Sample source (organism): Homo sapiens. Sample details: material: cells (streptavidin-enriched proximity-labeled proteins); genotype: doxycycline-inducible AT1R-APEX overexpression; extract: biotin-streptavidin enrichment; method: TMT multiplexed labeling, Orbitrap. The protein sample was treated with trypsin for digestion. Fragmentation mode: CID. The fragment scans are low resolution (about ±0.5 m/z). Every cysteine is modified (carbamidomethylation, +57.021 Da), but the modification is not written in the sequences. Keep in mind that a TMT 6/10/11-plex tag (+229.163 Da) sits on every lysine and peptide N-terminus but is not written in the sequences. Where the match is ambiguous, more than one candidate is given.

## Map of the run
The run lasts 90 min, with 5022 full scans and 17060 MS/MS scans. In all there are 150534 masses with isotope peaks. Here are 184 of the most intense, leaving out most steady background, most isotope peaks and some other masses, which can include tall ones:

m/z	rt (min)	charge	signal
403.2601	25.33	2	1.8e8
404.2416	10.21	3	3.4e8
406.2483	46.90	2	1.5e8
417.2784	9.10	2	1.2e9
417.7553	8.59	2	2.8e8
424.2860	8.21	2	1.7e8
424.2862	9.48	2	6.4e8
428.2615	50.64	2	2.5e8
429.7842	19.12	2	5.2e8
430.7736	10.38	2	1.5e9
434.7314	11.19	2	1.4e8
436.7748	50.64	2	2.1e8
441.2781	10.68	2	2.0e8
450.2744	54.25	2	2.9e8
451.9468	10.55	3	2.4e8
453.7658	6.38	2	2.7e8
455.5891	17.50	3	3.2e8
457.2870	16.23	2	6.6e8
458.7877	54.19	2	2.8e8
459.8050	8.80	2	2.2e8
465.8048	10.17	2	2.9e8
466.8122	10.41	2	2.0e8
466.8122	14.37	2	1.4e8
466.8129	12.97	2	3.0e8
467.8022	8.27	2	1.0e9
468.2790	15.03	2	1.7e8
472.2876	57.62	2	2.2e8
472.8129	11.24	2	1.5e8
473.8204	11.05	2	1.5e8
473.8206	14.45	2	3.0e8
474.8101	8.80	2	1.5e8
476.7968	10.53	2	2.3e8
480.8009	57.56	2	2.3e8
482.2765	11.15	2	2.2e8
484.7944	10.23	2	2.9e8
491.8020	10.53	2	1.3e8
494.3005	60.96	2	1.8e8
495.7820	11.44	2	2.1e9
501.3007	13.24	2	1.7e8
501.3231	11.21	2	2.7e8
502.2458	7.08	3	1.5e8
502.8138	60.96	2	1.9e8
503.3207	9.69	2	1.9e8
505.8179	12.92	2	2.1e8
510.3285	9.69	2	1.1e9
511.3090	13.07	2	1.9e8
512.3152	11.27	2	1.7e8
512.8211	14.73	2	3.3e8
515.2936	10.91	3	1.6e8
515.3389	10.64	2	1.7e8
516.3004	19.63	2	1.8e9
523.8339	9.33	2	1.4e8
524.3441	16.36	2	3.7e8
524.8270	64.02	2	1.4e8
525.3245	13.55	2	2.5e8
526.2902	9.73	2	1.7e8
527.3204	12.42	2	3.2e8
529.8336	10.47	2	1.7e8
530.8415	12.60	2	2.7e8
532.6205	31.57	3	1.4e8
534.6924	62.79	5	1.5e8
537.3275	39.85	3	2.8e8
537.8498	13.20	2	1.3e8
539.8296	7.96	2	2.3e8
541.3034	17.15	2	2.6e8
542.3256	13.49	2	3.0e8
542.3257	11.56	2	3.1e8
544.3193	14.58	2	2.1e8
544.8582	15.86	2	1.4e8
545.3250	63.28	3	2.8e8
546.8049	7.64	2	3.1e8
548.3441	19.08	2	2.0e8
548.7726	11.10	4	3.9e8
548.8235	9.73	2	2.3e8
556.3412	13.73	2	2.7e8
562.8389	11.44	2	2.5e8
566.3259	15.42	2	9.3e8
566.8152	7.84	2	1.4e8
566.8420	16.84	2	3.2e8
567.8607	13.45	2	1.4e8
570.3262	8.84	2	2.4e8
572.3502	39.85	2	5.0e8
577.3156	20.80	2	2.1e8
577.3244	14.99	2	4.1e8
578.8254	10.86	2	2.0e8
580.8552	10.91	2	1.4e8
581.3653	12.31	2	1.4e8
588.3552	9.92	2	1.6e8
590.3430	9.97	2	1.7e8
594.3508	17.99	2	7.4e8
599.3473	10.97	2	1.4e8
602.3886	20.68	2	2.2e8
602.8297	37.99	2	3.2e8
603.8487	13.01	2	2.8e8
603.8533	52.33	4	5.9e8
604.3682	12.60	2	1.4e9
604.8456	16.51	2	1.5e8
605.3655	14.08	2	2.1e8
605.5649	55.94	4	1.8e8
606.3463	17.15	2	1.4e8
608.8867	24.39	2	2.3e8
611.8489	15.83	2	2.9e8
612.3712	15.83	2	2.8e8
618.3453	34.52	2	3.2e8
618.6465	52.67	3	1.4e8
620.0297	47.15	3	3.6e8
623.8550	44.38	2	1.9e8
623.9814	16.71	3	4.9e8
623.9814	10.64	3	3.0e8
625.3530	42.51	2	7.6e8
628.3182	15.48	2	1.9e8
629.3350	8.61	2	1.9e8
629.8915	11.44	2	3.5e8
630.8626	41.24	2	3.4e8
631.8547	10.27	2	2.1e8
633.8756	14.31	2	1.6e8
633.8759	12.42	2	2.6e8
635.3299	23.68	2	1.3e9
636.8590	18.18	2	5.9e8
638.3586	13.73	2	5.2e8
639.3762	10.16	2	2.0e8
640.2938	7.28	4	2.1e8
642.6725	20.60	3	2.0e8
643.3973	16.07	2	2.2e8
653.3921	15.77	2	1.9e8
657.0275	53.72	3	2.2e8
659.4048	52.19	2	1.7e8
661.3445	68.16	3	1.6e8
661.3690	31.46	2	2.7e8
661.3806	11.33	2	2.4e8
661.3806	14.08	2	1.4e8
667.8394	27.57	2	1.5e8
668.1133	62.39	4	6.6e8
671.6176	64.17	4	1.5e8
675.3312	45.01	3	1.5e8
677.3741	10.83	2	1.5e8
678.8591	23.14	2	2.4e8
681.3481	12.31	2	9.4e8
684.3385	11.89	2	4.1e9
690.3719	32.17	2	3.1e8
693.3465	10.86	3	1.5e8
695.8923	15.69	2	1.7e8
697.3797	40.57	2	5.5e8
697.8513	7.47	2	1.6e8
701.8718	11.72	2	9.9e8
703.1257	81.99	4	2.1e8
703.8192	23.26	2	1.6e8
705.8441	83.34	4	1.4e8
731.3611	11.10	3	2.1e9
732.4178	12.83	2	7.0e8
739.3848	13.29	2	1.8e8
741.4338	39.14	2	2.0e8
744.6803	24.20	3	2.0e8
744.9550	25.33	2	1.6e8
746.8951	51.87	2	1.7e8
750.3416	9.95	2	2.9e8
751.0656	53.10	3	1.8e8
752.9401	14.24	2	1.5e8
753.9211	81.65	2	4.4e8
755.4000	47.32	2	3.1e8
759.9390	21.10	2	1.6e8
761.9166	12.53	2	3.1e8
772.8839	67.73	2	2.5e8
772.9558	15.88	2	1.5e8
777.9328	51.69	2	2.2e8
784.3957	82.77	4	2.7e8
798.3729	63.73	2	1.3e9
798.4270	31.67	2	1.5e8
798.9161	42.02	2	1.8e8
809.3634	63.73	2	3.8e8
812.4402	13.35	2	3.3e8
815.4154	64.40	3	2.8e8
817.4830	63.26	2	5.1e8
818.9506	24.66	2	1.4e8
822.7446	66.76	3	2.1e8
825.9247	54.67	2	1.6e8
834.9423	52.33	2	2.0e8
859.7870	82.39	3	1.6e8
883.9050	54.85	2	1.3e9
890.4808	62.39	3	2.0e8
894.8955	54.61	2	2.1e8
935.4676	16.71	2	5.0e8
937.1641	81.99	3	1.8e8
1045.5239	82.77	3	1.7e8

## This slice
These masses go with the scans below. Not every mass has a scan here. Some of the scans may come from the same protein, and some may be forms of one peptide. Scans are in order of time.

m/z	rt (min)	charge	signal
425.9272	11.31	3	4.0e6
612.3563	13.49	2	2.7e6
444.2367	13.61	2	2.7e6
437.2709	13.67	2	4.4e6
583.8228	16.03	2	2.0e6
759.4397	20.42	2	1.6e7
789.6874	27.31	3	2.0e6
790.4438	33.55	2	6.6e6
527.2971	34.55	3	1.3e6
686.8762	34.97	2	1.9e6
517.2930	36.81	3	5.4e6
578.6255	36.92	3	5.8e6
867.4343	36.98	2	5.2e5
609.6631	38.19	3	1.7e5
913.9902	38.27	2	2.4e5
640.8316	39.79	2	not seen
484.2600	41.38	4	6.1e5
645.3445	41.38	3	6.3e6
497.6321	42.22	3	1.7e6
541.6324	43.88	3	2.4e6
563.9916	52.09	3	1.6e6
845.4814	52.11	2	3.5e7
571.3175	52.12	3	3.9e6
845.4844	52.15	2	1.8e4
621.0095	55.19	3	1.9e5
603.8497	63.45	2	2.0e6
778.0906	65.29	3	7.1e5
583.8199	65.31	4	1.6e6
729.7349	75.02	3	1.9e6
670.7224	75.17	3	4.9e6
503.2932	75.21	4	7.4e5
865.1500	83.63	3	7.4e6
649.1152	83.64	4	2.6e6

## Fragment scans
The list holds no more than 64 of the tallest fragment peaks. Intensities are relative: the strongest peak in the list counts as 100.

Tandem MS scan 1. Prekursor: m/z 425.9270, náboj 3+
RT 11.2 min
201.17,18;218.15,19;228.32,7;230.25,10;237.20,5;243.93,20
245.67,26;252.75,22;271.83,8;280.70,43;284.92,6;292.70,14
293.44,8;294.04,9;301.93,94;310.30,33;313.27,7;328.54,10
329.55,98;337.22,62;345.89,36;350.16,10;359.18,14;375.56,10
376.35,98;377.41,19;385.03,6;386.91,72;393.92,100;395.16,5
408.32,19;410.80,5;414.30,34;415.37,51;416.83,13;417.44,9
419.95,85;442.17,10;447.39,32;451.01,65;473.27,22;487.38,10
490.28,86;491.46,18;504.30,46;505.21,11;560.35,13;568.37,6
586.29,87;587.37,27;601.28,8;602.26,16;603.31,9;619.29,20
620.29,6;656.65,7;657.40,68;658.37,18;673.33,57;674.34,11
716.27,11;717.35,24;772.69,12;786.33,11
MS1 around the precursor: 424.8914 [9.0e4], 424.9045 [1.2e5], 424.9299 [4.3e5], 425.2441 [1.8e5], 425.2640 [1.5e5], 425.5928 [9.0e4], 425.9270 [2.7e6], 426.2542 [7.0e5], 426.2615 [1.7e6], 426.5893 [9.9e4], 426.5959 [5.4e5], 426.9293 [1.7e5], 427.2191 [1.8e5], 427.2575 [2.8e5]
Matched peaks: 376.35 y1 +K, 504.30 y2 +Q, 716.27 y4 +IV, 473.27 y7^2 +GDG, 560.35 b4, 280.70 b4^2, 673.33 b5 +I, 337.22 b5^2, 386.91 b6^2 +V, 451.01 b7^2 +Q, 487.38 y2-17, 271.83 b4-18^2, 359.18 y1-17 or y4^2, 419.95 prec-18^3, 377.41 y1 13C, 505.21 y2 13C, 674.34 b5 13C
Proposed peptide: TGDGIVQK
Confidence in the match: 90%

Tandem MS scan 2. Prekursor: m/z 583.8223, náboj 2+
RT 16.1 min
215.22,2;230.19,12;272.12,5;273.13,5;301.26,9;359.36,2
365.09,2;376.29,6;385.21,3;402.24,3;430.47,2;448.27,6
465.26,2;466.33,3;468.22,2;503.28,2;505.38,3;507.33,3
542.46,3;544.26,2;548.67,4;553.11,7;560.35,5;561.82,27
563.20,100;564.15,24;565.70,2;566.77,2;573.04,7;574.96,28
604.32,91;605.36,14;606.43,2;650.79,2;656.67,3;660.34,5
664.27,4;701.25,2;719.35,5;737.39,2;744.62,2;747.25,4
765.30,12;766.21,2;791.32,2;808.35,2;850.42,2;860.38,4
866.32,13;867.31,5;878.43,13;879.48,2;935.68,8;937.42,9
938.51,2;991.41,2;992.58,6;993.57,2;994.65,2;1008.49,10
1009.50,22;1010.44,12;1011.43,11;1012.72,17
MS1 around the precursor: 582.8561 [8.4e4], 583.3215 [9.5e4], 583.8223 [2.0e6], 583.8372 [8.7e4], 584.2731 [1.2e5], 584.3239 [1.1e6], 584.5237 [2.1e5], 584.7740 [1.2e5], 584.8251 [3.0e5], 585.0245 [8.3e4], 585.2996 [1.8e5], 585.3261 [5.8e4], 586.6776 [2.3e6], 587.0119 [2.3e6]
Matched peaks: 402.24 y4, 503.28 y5 +T, 604.32 y6 +T, 719.35 y7 +D, 866.32 y8 +F, 301.26 b1 +A, 448.27 b2 +F, 563.20 b3 +D, 664.27 b4 +T, 765.30 b5 +T, 878.43 b6 +L, 935.68 b7 +G, 992.58 b8 +G, 272.12 y3-17, 385.21 y4-17, 747.25 b5-18, 860.38 b6-18, 737.39 a5, 574.96 prec-18^2, 564.15 b3 13C, 605.36 y6 13C, 766.21 b5 13C, 867.31 y8 13C, 879.48 b6 13C, 993.57 b8 13C
Proposed peptide: AFDTTLGGR
Confidence in the match: 99%

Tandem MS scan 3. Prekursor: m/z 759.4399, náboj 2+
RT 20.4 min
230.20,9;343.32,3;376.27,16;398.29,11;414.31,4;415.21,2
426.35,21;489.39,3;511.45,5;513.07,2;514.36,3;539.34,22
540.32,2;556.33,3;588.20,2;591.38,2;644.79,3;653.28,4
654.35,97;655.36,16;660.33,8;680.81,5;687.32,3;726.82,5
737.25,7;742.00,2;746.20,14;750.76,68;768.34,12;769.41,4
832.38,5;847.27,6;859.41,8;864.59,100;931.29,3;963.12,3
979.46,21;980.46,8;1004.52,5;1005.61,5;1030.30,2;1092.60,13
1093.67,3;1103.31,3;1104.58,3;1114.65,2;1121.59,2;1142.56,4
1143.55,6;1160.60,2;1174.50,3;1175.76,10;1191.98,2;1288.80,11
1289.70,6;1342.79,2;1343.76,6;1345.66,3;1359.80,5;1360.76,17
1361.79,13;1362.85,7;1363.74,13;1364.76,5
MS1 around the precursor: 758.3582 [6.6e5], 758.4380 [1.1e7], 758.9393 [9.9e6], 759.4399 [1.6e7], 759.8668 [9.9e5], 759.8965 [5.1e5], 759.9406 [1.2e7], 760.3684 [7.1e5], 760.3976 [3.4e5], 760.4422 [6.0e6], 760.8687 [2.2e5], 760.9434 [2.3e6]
Matched peaks: 376.27 y1 +K, 653.28 y3 +NY, 864.59 y5 +NP, 979.46 y6 +D, 1092.60 y7 +I, 426.35 b2 +PV, 654.35 b4 +ID, 768.34 b5 +N, 1142.56 b8 +PNY, 398.29 a2, 511.45 a3, 1114.65 a8, 539.34 y2 or b3, 750.76 prec-18^2, 655.36 b4 13C, 769.41 b5 13C, 980.46 y6 13C, 1093.67 y7 13C
Proposed peptide: PVIDNPNYK
Confidence in the match: 99%

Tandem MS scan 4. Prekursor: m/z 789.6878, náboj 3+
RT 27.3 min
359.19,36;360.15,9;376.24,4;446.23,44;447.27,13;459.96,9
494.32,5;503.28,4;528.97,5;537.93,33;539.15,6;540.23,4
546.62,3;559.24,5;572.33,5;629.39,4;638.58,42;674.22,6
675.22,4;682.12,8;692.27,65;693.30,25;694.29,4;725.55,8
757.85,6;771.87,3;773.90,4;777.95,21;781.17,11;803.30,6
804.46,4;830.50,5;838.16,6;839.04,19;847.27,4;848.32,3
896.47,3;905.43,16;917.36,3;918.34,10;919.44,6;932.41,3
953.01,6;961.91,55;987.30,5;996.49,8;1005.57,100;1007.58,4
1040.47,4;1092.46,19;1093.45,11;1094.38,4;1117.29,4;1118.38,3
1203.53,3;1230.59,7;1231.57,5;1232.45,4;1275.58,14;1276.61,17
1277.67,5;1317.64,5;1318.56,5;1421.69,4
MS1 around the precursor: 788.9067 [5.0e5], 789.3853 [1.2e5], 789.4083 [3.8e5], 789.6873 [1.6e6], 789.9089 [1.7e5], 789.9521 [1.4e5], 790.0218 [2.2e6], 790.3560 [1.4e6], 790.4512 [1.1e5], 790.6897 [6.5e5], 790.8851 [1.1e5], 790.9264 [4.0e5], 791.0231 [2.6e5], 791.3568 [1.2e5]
Matched peaks: 359.19 y3 +PSR, 446.23 y4 +S, 559.24 y5 +L, 803.30 y7 +ED, 932.41 y8 +E, 1275.58 y11 +PDM, 638.58 y11^2, 682.12 y12^2 +S, 725.55 y13^2 +S, 692.27 b4, 918.34 b6 +PE, 459.96 b6^2, 1092.46 b8 +SS, 847.27 b13^2, 961.91 b15^2 +DL, 773.90 b12-18^2, 1276.61 a10, 360.15 y3 13C, 447.27 y4 13C, 693.30 b4 13C, 804.46 y7 13C, 919.44 b6 13C, 1093.45 b8 13C
Proposed peptide: DSPYPESSPDMEEDLSPSR
Confidence in the match: 99%

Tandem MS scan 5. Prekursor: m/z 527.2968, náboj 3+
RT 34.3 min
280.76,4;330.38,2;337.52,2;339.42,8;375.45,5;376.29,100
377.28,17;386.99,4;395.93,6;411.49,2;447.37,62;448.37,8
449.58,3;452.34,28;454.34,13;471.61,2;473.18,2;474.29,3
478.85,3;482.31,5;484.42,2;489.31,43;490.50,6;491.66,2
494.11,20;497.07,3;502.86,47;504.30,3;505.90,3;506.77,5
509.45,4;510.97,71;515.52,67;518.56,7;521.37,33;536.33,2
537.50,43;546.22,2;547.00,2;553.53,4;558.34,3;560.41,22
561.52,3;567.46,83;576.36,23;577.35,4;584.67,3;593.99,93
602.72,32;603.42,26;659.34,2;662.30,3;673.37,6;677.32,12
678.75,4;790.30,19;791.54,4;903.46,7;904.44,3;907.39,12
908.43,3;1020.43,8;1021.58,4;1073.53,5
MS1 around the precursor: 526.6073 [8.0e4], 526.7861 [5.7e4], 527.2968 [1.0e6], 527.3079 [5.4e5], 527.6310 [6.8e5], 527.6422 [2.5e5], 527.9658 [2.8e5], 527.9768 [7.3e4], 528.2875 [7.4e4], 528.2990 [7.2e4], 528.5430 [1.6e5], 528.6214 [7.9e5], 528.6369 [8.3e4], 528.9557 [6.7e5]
Matched peaks: 376.29 y1 +K, 489.31 y2 +L, 576.36 y3 +S, 677.32 y4 +T, 662.30 b4, 790.30 b5 +Q, 903.46 b6 +L, 452.34 b6^2, 502.86 b7^2 +T, 602.72 b9^2 +SL, 558.34 y3-18, 659.34 y4-18, 537.50 b8-18^2, 593.99 b9-18^2, 494.11 b7-18^2 or b7-17^2, 521.37 prec-18^3, 377.28 y1 13C, 490.50 y2 13C, 577.35 y3 13C, 904.44 b6 13C
Proposed peptide: GMDEQLTSLK
Confidence in the match: 99%

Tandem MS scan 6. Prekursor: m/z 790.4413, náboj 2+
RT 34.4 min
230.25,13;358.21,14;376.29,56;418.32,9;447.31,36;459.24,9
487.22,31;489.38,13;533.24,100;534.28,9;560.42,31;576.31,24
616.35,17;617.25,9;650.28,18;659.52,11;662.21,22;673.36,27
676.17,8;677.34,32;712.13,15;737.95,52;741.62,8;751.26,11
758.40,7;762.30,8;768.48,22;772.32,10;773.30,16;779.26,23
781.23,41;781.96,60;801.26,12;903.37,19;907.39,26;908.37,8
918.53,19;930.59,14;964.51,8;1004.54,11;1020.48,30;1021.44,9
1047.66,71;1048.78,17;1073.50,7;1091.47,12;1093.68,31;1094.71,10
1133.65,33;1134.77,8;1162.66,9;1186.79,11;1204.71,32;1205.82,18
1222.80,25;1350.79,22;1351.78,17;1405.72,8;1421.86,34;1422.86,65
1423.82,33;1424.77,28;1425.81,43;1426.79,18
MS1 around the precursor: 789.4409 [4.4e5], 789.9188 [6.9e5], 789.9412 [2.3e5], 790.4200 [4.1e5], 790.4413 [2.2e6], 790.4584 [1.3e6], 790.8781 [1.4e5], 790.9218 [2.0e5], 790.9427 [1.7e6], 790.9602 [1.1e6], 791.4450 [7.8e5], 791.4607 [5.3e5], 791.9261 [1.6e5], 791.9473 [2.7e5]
Same neutral mass as scan 5, at another charge and at about the same time. The peaks in common include that scan's b4, b6, y1, y2, y3 and y4.
Matched peaks: 376.29 y1 +K, 489.38 y2 +L, 576.31 y3 +S, 677.34 y4 +T, 918.53 y6 +QL, 1047.66 y7 +E, 1162.66 y8 +D, 418.32 b2 +GM, 533.24 b3 +D, 662.21 b4 +E, 903.37 b6 +QL, 1004.54 b7 +T, 1091.47 b8 +S, 1204.71 b9 +L, 358.21 y1-18, 772.32 b5-18, 773.30 b5-17, 1073.50 b8-18, 762.30 a5, 781.23 prec-18^2, 534.28 b3 13C, 1048.78 y7 13C, 1205.82 b9 13C
Proposed peptide: GMDEQLTSLK
Confidence in the match: 99%

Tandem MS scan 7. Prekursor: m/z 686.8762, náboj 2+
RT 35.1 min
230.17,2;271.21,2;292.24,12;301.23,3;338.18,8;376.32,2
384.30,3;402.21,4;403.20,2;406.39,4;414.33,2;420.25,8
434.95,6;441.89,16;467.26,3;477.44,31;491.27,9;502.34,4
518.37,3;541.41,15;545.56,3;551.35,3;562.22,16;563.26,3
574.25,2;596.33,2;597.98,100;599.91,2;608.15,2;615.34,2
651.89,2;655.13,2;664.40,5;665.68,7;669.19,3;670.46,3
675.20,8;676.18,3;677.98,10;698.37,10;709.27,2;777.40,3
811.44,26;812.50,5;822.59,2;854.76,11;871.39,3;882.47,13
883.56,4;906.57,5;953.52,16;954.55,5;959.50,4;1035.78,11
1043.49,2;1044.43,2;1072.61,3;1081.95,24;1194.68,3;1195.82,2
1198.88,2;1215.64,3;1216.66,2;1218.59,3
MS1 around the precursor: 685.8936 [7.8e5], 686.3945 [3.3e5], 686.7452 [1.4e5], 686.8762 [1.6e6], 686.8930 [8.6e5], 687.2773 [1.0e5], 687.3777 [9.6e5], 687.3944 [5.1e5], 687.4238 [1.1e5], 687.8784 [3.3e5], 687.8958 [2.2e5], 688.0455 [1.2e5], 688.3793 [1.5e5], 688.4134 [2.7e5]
Matched peaks: 292.24 y2 +LC, 420.25 y3 +Q, 491.27 y4 +A, 562.22 y5 +A, 675.20 y6 +I, 871.39 y8 +PV, 1072.61 y10 +SN, 301.23 b1 +A, 502.34 b3 +SN, 698.37 b5 +PV, 811.44 b6 +I, 882.47 b7 +A, 953.52 b8 +A, 1194.68 b10 +QL, 402.21 y3-18, 670.46 a5, 677.98 prec-18^2, 563.26 y5 13C, 676.18 y6 13C, 812.50 b6 13C, 883.56 b7 13C, 954.55 b8 13C, 1195.82 b10 13C
Proposed peptide: ASNPVIAAQLC
Confidence in the match: 99%

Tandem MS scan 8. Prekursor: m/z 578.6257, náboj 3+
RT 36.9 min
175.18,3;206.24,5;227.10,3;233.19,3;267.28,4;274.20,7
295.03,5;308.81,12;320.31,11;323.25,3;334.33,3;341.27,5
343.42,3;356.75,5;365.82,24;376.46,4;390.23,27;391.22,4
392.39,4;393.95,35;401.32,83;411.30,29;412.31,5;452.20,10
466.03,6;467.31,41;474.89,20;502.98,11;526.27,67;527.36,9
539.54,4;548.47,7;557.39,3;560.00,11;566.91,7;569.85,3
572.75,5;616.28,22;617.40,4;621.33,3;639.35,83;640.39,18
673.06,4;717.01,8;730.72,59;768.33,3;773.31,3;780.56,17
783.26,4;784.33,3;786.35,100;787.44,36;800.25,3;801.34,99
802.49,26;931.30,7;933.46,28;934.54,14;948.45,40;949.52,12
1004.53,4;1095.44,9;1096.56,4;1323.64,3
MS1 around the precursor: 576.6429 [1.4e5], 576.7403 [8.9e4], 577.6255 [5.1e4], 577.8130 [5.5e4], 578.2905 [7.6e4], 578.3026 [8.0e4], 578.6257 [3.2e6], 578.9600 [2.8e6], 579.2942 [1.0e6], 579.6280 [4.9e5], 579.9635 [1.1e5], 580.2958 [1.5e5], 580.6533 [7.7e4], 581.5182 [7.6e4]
Matched peaks: 175.18 y1 +R, 274.20 y2 +V, 411.30 y3 +H, 206.24 y3^2, 526.27 y4 +D, 639.35 y5 +L, 320.31 y5^2, 786.35 y6 +F, 393.95 y6^2, 933.46 y7 +F, 467.31 y7^2, 1004.53 y8 +A, 502.98 y8^2, 560.00 y9^2 +N, 673.06 y11^2 +PE, 390.23 b1 +C, 616.28 b3 +PE, 308.81 b3^2, 365.82 b4^2 +N, 801.34 b5 +A, 401.32 b5^2, 948.45 b6 +F, 474.89 b6^2, 1095.44 b7 +F, 548.47 b7^2, 1323.64 b9 +LD, 730.72 b10^2 +H, 780.56 b11^2 +V, 621.33 y5-18, 391.22 b1 13C, 412.31 y3 13C, 527.36 y4 13C, 617.40 b3 13C, 640.39 y5 13C, 787.44 y6 13C, 802.49 b5 13C, 934.54 y7 13C, 949.52 b6 13C, 1096.56 b7 13C
Proposed peptide: CPENAFFLDHVR
Confidence in the match: 99%

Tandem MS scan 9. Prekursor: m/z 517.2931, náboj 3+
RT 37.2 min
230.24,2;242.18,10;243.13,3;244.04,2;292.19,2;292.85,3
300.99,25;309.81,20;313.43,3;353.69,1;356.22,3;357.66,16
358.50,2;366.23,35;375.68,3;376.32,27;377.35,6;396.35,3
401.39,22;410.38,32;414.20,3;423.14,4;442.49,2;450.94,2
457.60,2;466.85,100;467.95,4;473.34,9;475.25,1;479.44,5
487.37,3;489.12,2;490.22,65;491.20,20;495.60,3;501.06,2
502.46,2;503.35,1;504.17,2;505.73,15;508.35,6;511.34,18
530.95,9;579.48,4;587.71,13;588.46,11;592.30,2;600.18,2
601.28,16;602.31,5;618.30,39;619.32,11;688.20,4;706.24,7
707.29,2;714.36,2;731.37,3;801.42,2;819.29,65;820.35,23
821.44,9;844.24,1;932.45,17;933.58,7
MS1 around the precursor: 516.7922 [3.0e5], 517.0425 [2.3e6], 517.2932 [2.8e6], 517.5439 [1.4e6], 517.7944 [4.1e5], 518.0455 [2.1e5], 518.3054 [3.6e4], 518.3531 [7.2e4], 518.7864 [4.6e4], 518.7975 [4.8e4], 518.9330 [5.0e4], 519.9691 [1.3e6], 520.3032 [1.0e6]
Matched peaks: 376.32 y1 +K, 618.30 y3 +QN, 309.81 y3^2, 731.37 y4 +L, 366.23 y4^2, 706.24 b4, 819.29 b5 +I, 410.38 b5^2, 932.45 b6 +L, 473.34 y2-17, 401.39 b5-18^2, 490.22 y2 or b2, 530.95 y7^2 or b7^2, 601.28 b3-18 or y3-17, 511.34 prec-18^3, 377.35 y1 13C, 707.29 b4 13C, 820.35 b5 13C, 933.58 b6 13C
Proposed peptide: EMESILQNK
Confidence in the match: 99%

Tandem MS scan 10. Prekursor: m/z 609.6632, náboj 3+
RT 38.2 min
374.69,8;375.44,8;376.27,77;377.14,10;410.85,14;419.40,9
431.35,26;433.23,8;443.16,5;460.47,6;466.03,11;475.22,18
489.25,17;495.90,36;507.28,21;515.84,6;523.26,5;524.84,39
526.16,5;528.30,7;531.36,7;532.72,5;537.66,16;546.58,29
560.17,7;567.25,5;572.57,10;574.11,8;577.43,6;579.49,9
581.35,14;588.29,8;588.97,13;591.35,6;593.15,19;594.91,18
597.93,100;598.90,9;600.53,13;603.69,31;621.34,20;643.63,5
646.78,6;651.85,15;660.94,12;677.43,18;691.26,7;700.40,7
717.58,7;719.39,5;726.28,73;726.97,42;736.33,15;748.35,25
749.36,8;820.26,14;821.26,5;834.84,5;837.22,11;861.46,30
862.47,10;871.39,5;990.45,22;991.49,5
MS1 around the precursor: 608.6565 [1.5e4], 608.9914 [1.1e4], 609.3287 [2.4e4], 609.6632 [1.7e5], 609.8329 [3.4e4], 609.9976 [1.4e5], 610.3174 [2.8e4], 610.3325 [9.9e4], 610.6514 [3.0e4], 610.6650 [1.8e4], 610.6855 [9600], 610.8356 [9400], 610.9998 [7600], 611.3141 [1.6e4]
Matched peaks: 376.27 y1 +K, 507.28 y2 +M, 621.34 y3 +N, 736.33 y4 +D, 419.40 y5^2 +T, 528.30 b3 +ALN, 748.35 b5 +YG, 861.46 b6 +L, 431.35 b6^2, 990.45 b7 +E, 495.90 b7^2, 546.58 b8^2 +T, 660.94 b10^2 +DN, 726.28 b11^2 +M, 489.25 y2-18, 719.39 y4-17, 594.91 b9-18^2, 651.85 b10-18^2, 377.14 y1 13C, 749.36 b5 13C, 862.47 b6 13C, 991.49 b7 13C
Proposed peptide: ALNYGLETDNMK
Confidence in the match: 99%

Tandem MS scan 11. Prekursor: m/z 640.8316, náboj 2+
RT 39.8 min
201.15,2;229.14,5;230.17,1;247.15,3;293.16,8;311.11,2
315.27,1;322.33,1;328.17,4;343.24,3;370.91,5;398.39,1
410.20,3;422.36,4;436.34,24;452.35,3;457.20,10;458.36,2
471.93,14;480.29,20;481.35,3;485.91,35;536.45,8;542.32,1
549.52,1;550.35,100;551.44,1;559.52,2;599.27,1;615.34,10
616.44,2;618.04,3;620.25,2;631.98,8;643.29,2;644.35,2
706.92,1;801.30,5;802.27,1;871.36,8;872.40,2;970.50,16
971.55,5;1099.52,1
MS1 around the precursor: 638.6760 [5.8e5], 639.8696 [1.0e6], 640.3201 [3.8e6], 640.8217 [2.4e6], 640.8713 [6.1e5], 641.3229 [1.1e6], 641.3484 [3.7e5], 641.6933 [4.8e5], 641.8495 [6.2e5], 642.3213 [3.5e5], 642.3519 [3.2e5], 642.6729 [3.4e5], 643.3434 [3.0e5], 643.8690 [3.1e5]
Matched peaks: 311.11 y2 +EY, 410.20 y3 +V, 801.30 y6 +YPM, 343.24 b1 +L, 480.29 b2 +H, 871.36 b5 +YPM, 436.34 b5^2, 970.50 b6 +V, 485.91 b6^2, 1099.52 b7 +E, 550.35 b7^2, 293.16 y2-18, 620.25 y5-18, 315.27 a1, 452.35 a2, 615.34 a3, 631.98 prec-18^2, 481.35 b2 13C, 802.27 y6 13C, 872.40 b5 13C, 971.55 b6 13C
Proposed peptide: LHYPMVEY
Confidence in the match: 99%

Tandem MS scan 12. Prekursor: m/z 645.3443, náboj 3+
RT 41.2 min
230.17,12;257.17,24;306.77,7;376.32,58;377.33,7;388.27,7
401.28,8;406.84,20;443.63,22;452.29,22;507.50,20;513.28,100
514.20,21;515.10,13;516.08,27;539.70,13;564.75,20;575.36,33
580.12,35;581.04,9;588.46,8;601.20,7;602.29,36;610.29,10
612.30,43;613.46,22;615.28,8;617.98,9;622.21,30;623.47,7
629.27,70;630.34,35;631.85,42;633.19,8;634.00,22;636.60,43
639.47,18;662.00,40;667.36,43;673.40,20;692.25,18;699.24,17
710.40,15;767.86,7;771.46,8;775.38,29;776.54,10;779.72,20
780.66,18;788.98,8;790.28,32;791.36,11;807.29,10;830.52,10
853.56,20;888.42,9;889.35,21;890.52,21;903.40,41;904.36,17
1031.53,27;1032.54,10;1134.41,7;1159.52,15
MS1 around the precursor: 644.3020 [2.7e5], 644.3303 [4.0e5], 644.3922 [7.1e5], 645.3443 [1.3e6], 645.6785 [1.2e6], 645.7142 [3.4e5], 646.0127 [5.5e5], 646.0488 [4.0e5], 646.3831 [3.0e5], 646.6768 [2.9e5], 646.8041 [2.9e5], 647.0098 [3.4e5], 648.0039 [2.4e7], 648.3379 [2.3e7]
Matched peaks: 376.32 y1 +K, 513.28 y2 +H, 257.17 y2^2, 612.30 y3 +V, 306.77 y3^2, 775.38 y4 +Y, 388.27 y4^2, 710.40 y9^2, 767.86 y10^2 +D, 790.28 b5, 1159.52 b8 +LQQ, 580.12 b8^2, 662.00 b9^2 +Y, 779.72 b11^2 +VH, 602.29 a4, 452.29 b6^2 or y5^2, 516.08 b7^2 or y6^2, 903.40 b6 or y5, 1031.53 y6 or b7, 639.47 prec-18^3, 377.33 y1 13C, 514.20 y2 13C, 613.46 y3 13C, 776.54 y4 13C, 791.36 b5 13C
Proposed peptide: GLDDCLQQYVHK
Confidence in the match: 99%

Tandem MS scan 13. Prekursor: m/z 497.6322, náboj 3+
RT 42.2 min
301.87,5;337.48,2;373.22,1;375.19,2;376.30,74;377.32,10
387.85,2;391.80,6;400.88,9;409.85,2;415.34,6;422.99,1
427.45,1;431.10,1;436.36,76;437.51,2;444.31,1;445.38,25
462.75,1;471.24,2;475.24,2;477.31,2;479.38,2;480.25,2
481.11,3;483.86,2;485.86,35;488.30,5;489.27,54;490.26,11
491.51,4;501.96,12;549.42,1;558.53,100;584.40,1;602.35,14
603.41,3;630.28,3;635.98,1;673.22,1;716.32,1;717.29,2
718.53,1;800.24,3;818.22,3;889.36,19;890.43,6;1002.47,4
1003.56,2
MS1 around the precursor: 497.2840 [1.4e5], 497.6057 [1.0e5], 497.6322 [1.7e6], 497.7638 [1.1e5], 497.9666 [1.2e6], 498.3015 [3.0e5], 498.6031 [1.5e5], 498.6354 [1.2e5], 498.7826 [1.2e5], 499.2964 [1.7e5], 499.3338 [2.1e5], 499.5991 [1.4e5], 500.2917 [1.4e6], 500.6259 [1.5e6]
Matched peaks: 376.30 y1 +K, 489.27 y2 +I, 602.35 y3 +L, 301.87 y3^2, 409.85 y5^2 +TD, 889.36 b6, 445.38 b6^2, 1002.47 b7 +L, 501.96 b7^2, 558.53 b8^2 +I, 400.88 y5-18^2, 436.36 b6-18^2, 491.51 prec-18^3, 377.32 y1 13C, 490.26 y2 13C, 603.41 y3 13C, 890.43 b6 13C, 1003.56 b7 13C
Proposed peptide: NLTDTDLIK
Confidence in the match: 95%

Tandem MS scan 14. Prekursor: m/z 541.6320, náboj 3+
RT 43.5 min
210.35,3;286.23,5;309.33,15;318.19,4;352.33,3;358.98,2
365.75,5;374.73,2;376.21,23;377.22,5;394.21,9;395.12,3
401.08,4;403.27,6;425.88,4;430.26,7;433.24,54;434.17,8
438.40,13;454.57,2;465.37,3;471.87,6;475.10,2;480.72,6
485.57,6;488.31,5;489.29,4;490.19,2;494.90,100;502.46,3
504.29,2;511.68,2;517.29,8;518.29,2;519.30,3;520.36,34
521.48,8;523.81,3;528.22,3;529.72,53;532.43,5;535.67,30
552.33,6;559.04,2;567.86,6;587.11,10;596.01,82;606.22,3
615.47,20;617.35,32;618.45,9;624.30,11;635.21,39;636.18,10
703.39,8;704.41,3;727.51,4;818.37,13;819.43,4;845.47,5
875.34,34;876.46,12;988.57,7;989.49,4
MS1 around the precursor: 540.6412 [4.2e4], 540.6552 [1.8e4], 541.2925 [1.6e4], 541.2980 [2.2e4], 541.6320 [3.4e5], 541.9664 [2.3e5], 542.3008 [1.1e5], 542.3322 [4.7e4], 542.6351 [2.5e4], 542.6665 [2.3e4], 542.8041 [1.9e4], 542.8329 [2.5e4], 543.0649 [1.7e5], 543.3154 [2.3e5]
Matched peaks: 376.21 y1 +K, 433.24 y2 +G, 520.36 y3 +S, 635.21 y4 +D, 374.73 y5^2 +L, 403.27 y6^2 +G, 430.26 b2 +SI, 517.29 b3 +S, 703.39 b4 +W, 818.37 b5 +D, 875.34 b6 +G, 438.40 b6^2, 988.57 b7 +L, 494.90 b7^2, 552.33 b8^2 +D, 596.01 b9^2 +S, 624.30 b10^2 +G, 617.35 y4-18, 394.21 y6-18^2, 615.47 b10-18^2, 535.67 prec-18^3, 377.22 y1 13C, 434.17 y2 13C, 518.29 b3 13C, 521.48 y3 13C, 618.45 y4-18 13C, 636.18 y4 13C, 704.41 b4 13C, 819.43 b5 13C, 876.46 b6 13C, 989.49 b7 13C
Proposed peptide: SISWDGLDSGK
Confidence in the match: 99%

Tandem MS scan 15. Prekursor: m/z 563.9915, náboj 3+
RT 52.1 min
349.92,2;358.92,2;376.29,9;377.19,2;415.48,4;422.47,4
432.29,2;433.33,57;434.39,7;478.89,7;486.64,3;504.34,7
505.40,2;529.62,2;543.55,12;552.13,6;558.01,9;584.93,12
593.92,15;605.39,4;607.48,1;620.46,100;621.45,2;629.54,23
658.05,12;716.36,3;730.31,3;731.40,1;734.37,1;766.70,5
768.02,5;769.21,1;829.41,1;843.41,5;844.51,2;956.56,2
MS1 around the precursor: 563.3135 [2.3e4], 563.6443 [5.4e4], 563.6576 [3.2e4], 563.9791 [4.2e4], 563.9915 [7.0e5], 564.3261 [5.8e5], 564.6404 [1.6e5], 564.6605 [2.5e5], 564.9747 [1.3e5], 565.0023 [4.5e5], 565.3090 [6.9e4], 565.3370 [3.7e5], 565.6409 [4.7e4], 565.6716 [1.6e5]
Matched peaks: 376.29 y1 +K, 433.33 y2 +G, 504.34 y3 +A, 605.39 y4 +T, 730.31 b4, 843.41 b5 +I, 422.47 b5^2, 956.56 b6 +L, 478.89 b6^2, 543.55 b7^2 +E, 593.92 b8^2 +T, 629.54 b9^2 +A, 658.05 b10^2 +G, 584.93 b8-18^2, 620.46 b9-18^2, 558.01 prec-18^3, 377.19 y1 13C, 434.39 y2 13C, 505.40 y3 13C, 731.40 b4 13C, 844.51 b5 13C
Proposed peptide: NEAWILETAGK
Confidence in the match: 99%

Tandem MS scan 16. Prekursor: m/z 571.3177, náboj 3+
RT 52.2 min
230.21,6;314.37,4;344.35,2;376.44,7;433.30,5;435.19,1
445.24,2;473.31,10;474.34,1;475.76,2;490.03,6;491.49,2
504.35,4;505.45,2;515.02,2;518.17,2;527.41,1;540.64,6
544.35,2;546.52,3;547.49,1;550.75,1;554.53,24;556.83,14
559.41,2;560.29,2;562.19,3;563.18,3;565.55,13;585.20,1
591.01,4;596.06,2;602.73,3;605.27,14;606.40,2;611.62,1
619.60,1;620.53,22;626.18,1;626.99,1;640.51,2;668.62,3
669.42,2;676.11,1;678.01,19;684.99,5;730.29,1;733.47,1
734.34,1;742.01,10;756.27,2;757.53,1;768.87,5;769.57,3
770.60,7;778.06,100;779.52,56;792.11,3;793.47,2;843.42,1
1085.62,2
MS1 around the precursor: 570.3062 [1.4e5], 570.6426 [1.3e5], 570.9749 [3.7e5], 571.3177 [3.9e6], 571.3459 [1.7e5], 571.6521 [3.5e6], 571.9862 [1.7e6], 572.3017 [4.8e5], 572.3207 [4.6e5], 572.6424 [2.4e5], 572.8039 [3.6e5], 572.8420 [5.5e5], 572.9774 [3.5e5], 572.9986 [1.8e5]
Matched peaks: -
Proposed peptide: unidentified

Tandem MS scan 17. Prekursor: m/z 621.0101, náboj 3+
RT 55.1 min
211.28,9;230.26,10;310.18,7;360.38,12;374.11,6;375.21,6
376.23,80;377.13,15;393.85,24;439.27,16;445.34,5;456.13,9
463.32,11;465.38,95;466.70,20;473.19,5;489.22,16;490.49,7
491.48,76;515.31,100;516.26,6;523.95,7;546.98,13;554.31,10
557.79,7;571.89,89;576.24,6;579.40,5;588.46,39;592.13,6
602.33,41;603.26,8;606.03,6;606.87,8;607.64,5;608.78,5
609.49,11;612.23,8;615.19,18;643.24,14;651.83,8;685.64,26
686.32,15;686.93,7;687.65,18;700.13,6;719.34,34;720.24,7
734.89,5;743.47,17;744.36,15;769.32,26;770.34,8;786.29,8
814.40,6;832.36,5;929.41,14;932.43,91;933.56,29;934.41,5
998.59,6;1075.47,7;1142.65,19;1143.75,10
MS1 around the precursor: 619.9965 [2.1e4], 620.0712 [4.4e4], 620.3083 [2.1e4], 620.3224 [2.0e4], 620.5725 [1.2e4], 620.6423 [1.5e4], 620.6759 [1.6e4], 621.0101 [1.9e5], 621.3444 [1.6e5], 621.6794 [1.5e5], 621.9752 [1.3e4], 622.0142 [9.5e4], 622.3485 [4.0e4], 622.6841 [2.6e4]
Matched peaks: 376.23 y1 +K, 719.34 y4 +VED, 360.38 y4^2, 832.36 y5 +L, 929.41 y6 +P, 465.38 y6^2, 546.98 y7^2 +Y, 769.32 b4, 932.43 b5 +Y, 466.70 b5^2, 515.31 b6^2 +P, 1142.65 b7 +L, 571.89 b7^2, 686.32 b9^2 +VE, 473.19 y2-18, 602.33 y3-18, 814.40 y5-18, 612.23 b8-18^2, 743.47 b10^2 or y10-18^2, 615.19 prec-18^3, 377.13 y1 13C, 720.24 y4 13C, 770.34 b4 13C, 933.56 b5 13C, 1143.75 b7 13C
Proposed peptide: QFTYYPLVEDK
Confidence in the match: 98%

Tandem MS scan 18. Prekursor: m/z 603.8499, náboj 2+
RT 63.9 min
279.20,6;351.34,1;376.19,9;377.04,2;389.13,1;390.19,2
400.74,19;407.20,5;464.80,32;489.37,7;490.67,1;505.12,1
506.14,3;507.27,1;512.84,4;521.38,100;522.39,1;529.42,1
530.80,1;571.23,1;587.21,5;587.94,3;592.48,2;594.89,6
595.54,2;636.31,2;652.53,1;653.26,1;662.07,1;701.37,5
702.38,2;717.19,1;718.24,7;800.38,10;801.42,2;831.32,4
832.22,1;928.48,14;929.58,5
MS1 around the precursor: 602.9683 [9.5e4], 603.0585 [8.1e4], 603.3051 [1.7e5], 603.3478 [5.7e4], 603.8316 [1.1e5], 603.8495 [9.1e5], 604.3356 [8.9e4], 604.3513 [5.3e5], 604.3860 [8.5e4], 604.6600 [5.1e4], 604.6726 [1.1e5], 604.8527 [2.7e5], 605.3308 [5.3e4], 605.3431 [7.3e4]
Matched peaks: 279.20 y2 +LF, 407.20 y3 +Q, 506.14 y4 +V, 701.37 b5, 800.38 b6 +V, 928.48 b7 +Q, 489.37 y4-17, 594.89 prec-18^2, 702.38 b5 13C, 801.42 b6 13C, 929.58 b7 13C
Proposed peptide: VAETAVQLF
Confidence in the match: 99%

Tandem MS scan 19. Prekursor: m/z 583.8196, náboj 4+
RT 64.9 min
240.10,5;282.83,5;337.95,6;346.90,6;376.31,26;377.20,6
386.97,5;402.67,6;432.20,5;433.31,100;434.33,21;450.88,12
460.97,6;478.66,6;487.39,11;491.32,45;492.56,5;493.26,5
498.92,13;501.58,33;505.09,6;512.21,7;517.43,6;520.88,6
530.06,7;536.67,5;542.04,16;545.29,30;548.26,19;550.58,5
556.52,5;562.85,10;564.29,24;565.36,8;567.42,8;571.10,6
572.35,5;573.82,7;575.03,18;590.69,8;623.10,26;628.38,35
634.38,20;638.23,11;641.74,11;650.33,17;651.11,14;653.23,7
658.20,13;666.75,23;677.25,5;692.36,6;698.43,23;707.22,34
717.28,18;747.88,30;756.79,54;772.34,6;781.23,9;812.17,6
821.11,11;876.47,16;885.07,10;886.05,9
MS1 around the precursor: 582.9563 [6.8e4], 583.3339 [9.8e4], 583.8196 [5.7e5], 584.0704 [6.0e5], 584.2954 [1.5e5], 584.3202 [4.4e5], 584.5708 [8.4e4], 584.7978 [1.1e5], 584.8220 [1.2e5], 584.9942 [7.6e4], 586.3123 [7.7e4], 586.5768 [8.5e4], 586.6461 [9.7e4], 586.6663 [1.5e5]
Matched peaks: 376.31 y1 +K, 433.31 y2 +G, 564.29 y3 +M, 692.36 y4 +Q, 573.82 y8^2, 638.23 y9^2 +Q, 666.75 y10^2 +G, 717.28 y11^2 +T, 781.23 y12^2 +Q, 545.29 b3 +ADE, 772.34 b5 +LN, 450.88 b6^2 +Q, 650.33 b10^2, 707.22 b11^2 +L, 756.79 b12^2 +V, 821.11 b13^2 +E, 885.07 b14^2 +Q, 377.20 y1 13C, 434.33 y2 13C, 565.36 y3 13C
Proposed peptide: ADELNQTGQILVEQMGK
Confidence in the match: 99%

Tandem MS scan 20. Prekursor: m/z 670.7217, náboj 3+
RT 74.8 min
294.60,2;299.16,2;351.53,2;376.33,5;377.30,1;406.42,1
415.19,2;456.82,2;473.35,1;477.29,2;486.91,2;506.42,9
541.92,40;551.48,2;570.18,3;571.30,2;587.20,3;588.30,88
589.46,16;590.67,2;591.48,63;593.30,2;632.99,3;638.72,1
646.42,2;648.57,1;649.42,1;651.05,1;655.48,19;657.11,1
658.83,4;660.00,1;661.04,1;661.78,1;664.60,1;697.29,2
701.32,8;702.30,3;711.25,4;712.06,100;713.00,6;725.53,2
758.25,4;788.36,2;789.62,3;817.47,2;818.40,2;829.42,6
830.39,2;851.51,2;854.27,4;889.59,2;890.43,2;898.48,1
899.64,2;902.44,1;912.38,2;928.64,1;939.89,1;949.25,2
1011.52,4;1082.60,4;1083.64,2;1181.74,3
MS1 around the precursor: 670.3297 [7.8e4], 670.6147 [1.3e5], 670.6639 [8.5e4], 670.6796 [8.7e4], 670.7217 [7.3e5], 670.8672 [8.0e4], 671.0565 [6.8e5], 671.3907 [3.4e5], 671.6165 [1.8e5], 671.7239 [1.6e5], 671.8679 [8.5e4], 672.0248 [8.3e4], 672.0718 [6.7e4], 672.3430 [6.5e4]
Matched peaks: 376.33 y1 +K, 588.30 y3 +PD, 294.60 y3^2, 701.32 y4 +L, 829.42 y5 +Q, 1011.52 b7, 506.42 b7^2, 1082.60 b8 +A, 541.92 b8^2, 1181.74 b9 +V, 591.48 b9^2, 655.48 b10^2 +Q, 712.06 b11^2 +L, 377.30 y1 13C, 589.46 y3 13C, 702.30 y4 13C, 830.39 y5 13C, 1083.64 b8 13C
Proposed peptide: LLDPEDVAVQLPDK
Confidence in the match: 99%

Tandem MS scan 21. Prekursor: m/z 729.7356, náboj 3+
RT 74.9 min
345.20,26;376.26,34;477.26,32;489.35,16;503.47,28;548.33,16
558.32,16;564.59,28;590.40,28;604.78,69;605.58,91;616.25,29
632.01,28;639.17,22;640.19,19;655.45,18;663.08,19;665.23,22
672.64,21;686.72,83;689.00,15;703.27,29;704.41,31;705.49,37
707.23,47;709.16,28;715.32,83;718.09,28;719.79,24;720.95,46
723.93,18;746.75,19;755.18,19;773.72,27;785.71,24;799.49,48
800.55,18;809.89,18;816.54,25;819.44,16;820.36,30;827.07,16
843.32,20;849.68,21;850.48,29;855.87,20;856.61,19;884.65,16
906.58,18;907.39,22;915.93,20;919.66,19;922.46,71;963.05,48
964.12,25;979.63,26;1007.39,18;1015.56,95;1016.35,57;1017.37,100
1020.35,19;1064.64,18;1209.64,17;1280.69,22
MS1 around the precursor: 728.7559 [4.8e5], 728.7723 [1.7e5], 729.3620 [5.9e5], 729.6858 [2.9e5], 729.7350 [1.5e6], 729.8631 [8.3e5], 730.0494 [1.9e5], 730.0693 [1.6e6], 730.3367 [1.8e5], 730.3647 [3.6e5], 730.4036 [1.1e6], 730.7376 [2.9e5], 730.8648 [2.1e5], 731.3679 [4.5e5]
Matched peaks: 376.26 y1 +K, 477.26 y2 +T, 590.40 y3 +I, 816.54 y5 +LL, 604.78 y9^2, 655.45 y10^2 +T, 922.46 y15^2, 345.20 b1 +D, 616.25 b4 +GTI, 686.72 b11^2, 799.49 b13^2 +LL, 855.87 b14^2 +I, 906.58 b15^2 +T, 558.32 b9-18^2, 723.93 prec-18^3
Proposed peptide: DGTIDFTPGSELLITK, carrying a sodium ion in place of a proton (+21.982 Da) at an undetermined site
Confidence in the match: 90%

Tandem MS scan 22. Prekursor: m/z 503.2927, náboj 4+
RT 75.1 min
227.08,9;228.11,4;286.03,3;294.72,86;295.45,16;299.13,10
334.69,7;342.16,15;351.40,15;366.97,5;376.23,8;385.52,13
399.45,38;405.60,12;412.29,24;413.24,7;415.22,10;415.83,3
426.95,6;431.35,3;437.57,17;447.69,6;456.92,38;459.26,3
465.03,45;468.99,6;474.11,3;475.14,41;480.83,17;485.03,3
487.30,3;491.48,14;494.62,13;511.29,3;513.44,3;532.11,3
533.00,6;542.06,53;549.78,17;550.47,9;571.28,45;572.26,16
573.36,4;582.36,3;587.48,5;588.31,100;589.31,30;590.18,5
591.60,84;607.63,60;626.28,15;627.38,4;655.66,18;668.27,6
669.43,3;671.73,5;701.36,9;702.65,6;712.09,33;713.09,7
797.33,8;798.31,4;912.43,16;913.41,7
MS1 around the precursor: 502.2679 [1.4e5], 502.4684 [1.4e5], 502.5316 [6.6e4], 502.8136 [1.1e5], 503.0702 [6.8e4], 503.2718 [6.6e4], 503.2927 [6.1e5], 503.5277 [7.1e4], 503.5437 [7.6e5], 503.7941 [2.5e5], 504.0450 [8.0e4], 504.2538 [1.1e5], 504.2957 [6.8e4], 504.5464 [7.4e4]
Same neutral mass as scan 20, at another charge and at about the same time. Shared peaks include scan 20's b8^2, b9^2, b10^2, b11^2, y1, y3, y3^2 and y4.
Matched peaks: 376.23 y1 +K, 588.31 y3 +PD, 294.72 y3^2, 701.36 y4 +L, 351.40 y4^2, 415.22 y5^2 +Q, 465.03 y6^2 +V, 549.78 y8^2 +VA, 607.63 y9^2 +D, 571.28 b3 +LLD, 668.27 b4 +P, 797.33 b5 +E, 912.43 b6 +D, 456.92 b6^2, 542.06 b8^2 +VA, 591.60 b9^2 +V, 655.66 b10^2 +Q, 712.09 b11^2 +L, 491.48 y2 or y7-18^2, 572.26 b3 13C, 589.31 y3 13C, 669.43 b4 13C, 798.31 b5 13C, 913.41 b6 13C
Proposed peptide: LLDPEDVAVQLPDK
Confidence in the match: 99%

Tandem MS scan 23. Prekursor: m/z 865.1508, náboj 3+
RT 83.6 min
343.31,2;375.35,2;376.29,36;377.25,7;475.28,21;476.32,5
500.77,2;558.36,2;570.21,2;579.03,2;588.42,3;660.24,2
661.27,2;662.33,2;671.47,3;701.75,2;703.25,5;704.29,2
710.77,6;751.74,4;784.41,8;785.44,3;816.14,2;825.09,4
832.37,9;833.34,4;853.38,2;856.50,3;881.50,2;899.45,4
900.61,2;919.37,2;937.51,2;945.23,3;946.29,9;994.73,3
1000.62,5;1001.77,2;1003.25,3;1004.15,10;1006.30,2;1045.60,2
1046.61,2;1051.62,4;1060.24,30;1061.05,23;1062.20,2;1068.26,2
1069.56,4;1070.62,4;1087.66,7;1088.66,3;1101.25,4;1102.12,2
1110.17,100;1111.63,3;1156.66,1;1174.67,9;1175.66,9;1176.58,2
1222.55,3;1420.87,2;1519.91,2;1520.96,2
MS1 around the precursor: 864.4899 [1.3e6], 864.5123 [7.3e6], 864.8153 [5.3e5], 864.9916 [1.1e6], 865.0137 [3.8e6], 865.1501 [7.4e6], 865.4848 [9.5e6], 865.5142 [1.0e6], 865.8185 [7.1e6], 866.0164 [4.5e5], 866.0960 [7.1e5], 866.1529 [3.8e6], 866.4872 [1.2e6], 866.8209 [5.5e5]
Matched peaks: 376.29 y1 +K, 475.28 y2 +V, 588.42 y3 +L, 703.25 y4 +D, 832.37 y5 +E, 343.31 b1 +I, 671.47 b4 +SQL, 784.41 b5 +L, 899.45 b6 +D, 1000.62 b7 +T, 1087.66 b8 +S, 1174.67 b9 +S, 825.09 b13^2, 946.29 b15^2 +LE, 1060.24 b17^2 +DL, 1069.56 b8-18, 377.25 y1 13C, 476.32 y2 13C, 704.29 y4 13C, 785.44 b5 13C, 833.34 y5 13C, 900.61 b6 13C, 1001.77 b7 13C, 1088.66 b8 13C
Proposed peptide: ISQLLDTSSPTFELEDLVK
Confidence in the match: 99%

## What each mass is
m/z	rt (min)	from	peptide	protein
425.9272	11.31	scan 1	TGDGIVQK	UTRN
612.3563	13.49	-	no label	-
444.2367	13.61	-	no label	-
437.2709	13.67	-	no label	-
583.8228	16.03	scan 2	AFDTTLGGR	HSPA4
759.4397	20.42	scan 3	PVIDNPNYK	CANX
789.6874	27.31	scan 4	DSPYPESSPDMEEDLSPSR	ADGRL2
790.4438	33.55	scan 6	GMDEQLTSLK	UTRN
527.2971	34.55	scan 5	GMDEQLTSLK	UTRN
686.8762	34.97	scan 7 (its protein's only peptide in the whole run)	ASNPVIAAQLC	EPB41L4B (rests on one peptide)
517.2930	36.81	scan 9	EMESILQNK	SCRN3
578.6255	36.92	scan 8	CPENAFFLDHVR	MYO1C
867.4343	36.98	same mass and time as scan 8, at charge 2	CPENAFFLDHVR	MYO1C
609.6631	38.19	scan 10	ALNYGLETDNMK	CNK3/IPCEF1 (or a close relative)
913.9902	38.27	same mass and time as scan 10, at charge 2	ALNYGLETDNMK	CNK3/IPCEF1 (or a close relative)
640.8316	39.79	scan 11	LHYPMVEY	UTRN
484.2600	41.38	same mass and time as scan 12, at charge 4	GLDDCLQQYVHK	CNK3/IPCEF1 (or a close relative)
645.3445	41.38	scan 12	GLDDCLQQYVHK	CNK3/IPCEF1 (or a close relative)
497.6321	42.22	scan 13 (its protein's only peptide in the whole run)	NLTDTDLIK	LYRM1 (rests on one peptide)
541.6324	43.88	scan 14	SISWDGLDSGK	PEBP1
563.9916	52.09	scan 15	NEAWILETAGK	SCRN3
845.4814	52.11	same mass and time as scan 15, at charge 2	NEAWILETAGK	SCRN3
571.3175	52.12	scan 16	no label	-
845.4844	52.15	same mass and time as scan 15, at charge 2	NEAWILETAGK	SCRN3
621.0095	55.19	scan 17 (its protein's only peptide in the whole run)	QFTYYPLVEDK	NFKB2 (rests on one peptide)
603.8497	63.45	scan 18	VAETAVQLF	ETF1
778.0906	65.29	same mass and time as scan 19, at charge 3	ADELNQTGQILVEQMGK	UTRN
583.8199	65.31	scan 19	ADELNQTGQILVEQMGK	UTRN
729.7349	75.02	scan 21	DGTIDFTPGSELLITK with a sodium ion in place of a proton (+21.982 Da); the site is not settled	MYO1C
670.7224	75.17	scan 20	LLDPEDVAVQLPDK	UTRN
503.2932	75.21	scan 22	LLDPEDVAVQLPDK	UTRN
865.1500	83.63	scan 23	ISQLLDTSSPTFELEDLVK	SCRN3
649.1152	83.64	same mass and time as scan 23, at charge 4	ISQLLDTSSPTFELEDLVK	SCRN3

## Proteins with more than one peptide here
- Scans 1, 5, 6, 11, 19, 20 and 22: 5 peptides of Utrophin (UTRN, P46939). These scans cover residues 227-240, 745-761, 1513-1522, 2038-2045 and 3109-3116 of its 3433 residues.
- Scans 8 and 21: 2 peptides of Unconventional myosin-Ic (MYO1C, O00159). These scans cover residues 802-813 and 1032-1047 of its 1063 residues.
- Scans 9, 15 and 23: 3 peptides of Secernin-3 (SCRN3, Q0VDG4). These scans cover residues 162-172, 318-336 and 384-392 of its 424 residues.
- Scans 10 and 12: 2 peptides of CNK3/IPCEF1 fusion protein (CNK3/IPCEF1, G9CGD6). These scans cover residues 18-29 and 71-82 of its 899 residues. Each could also come from a close relative.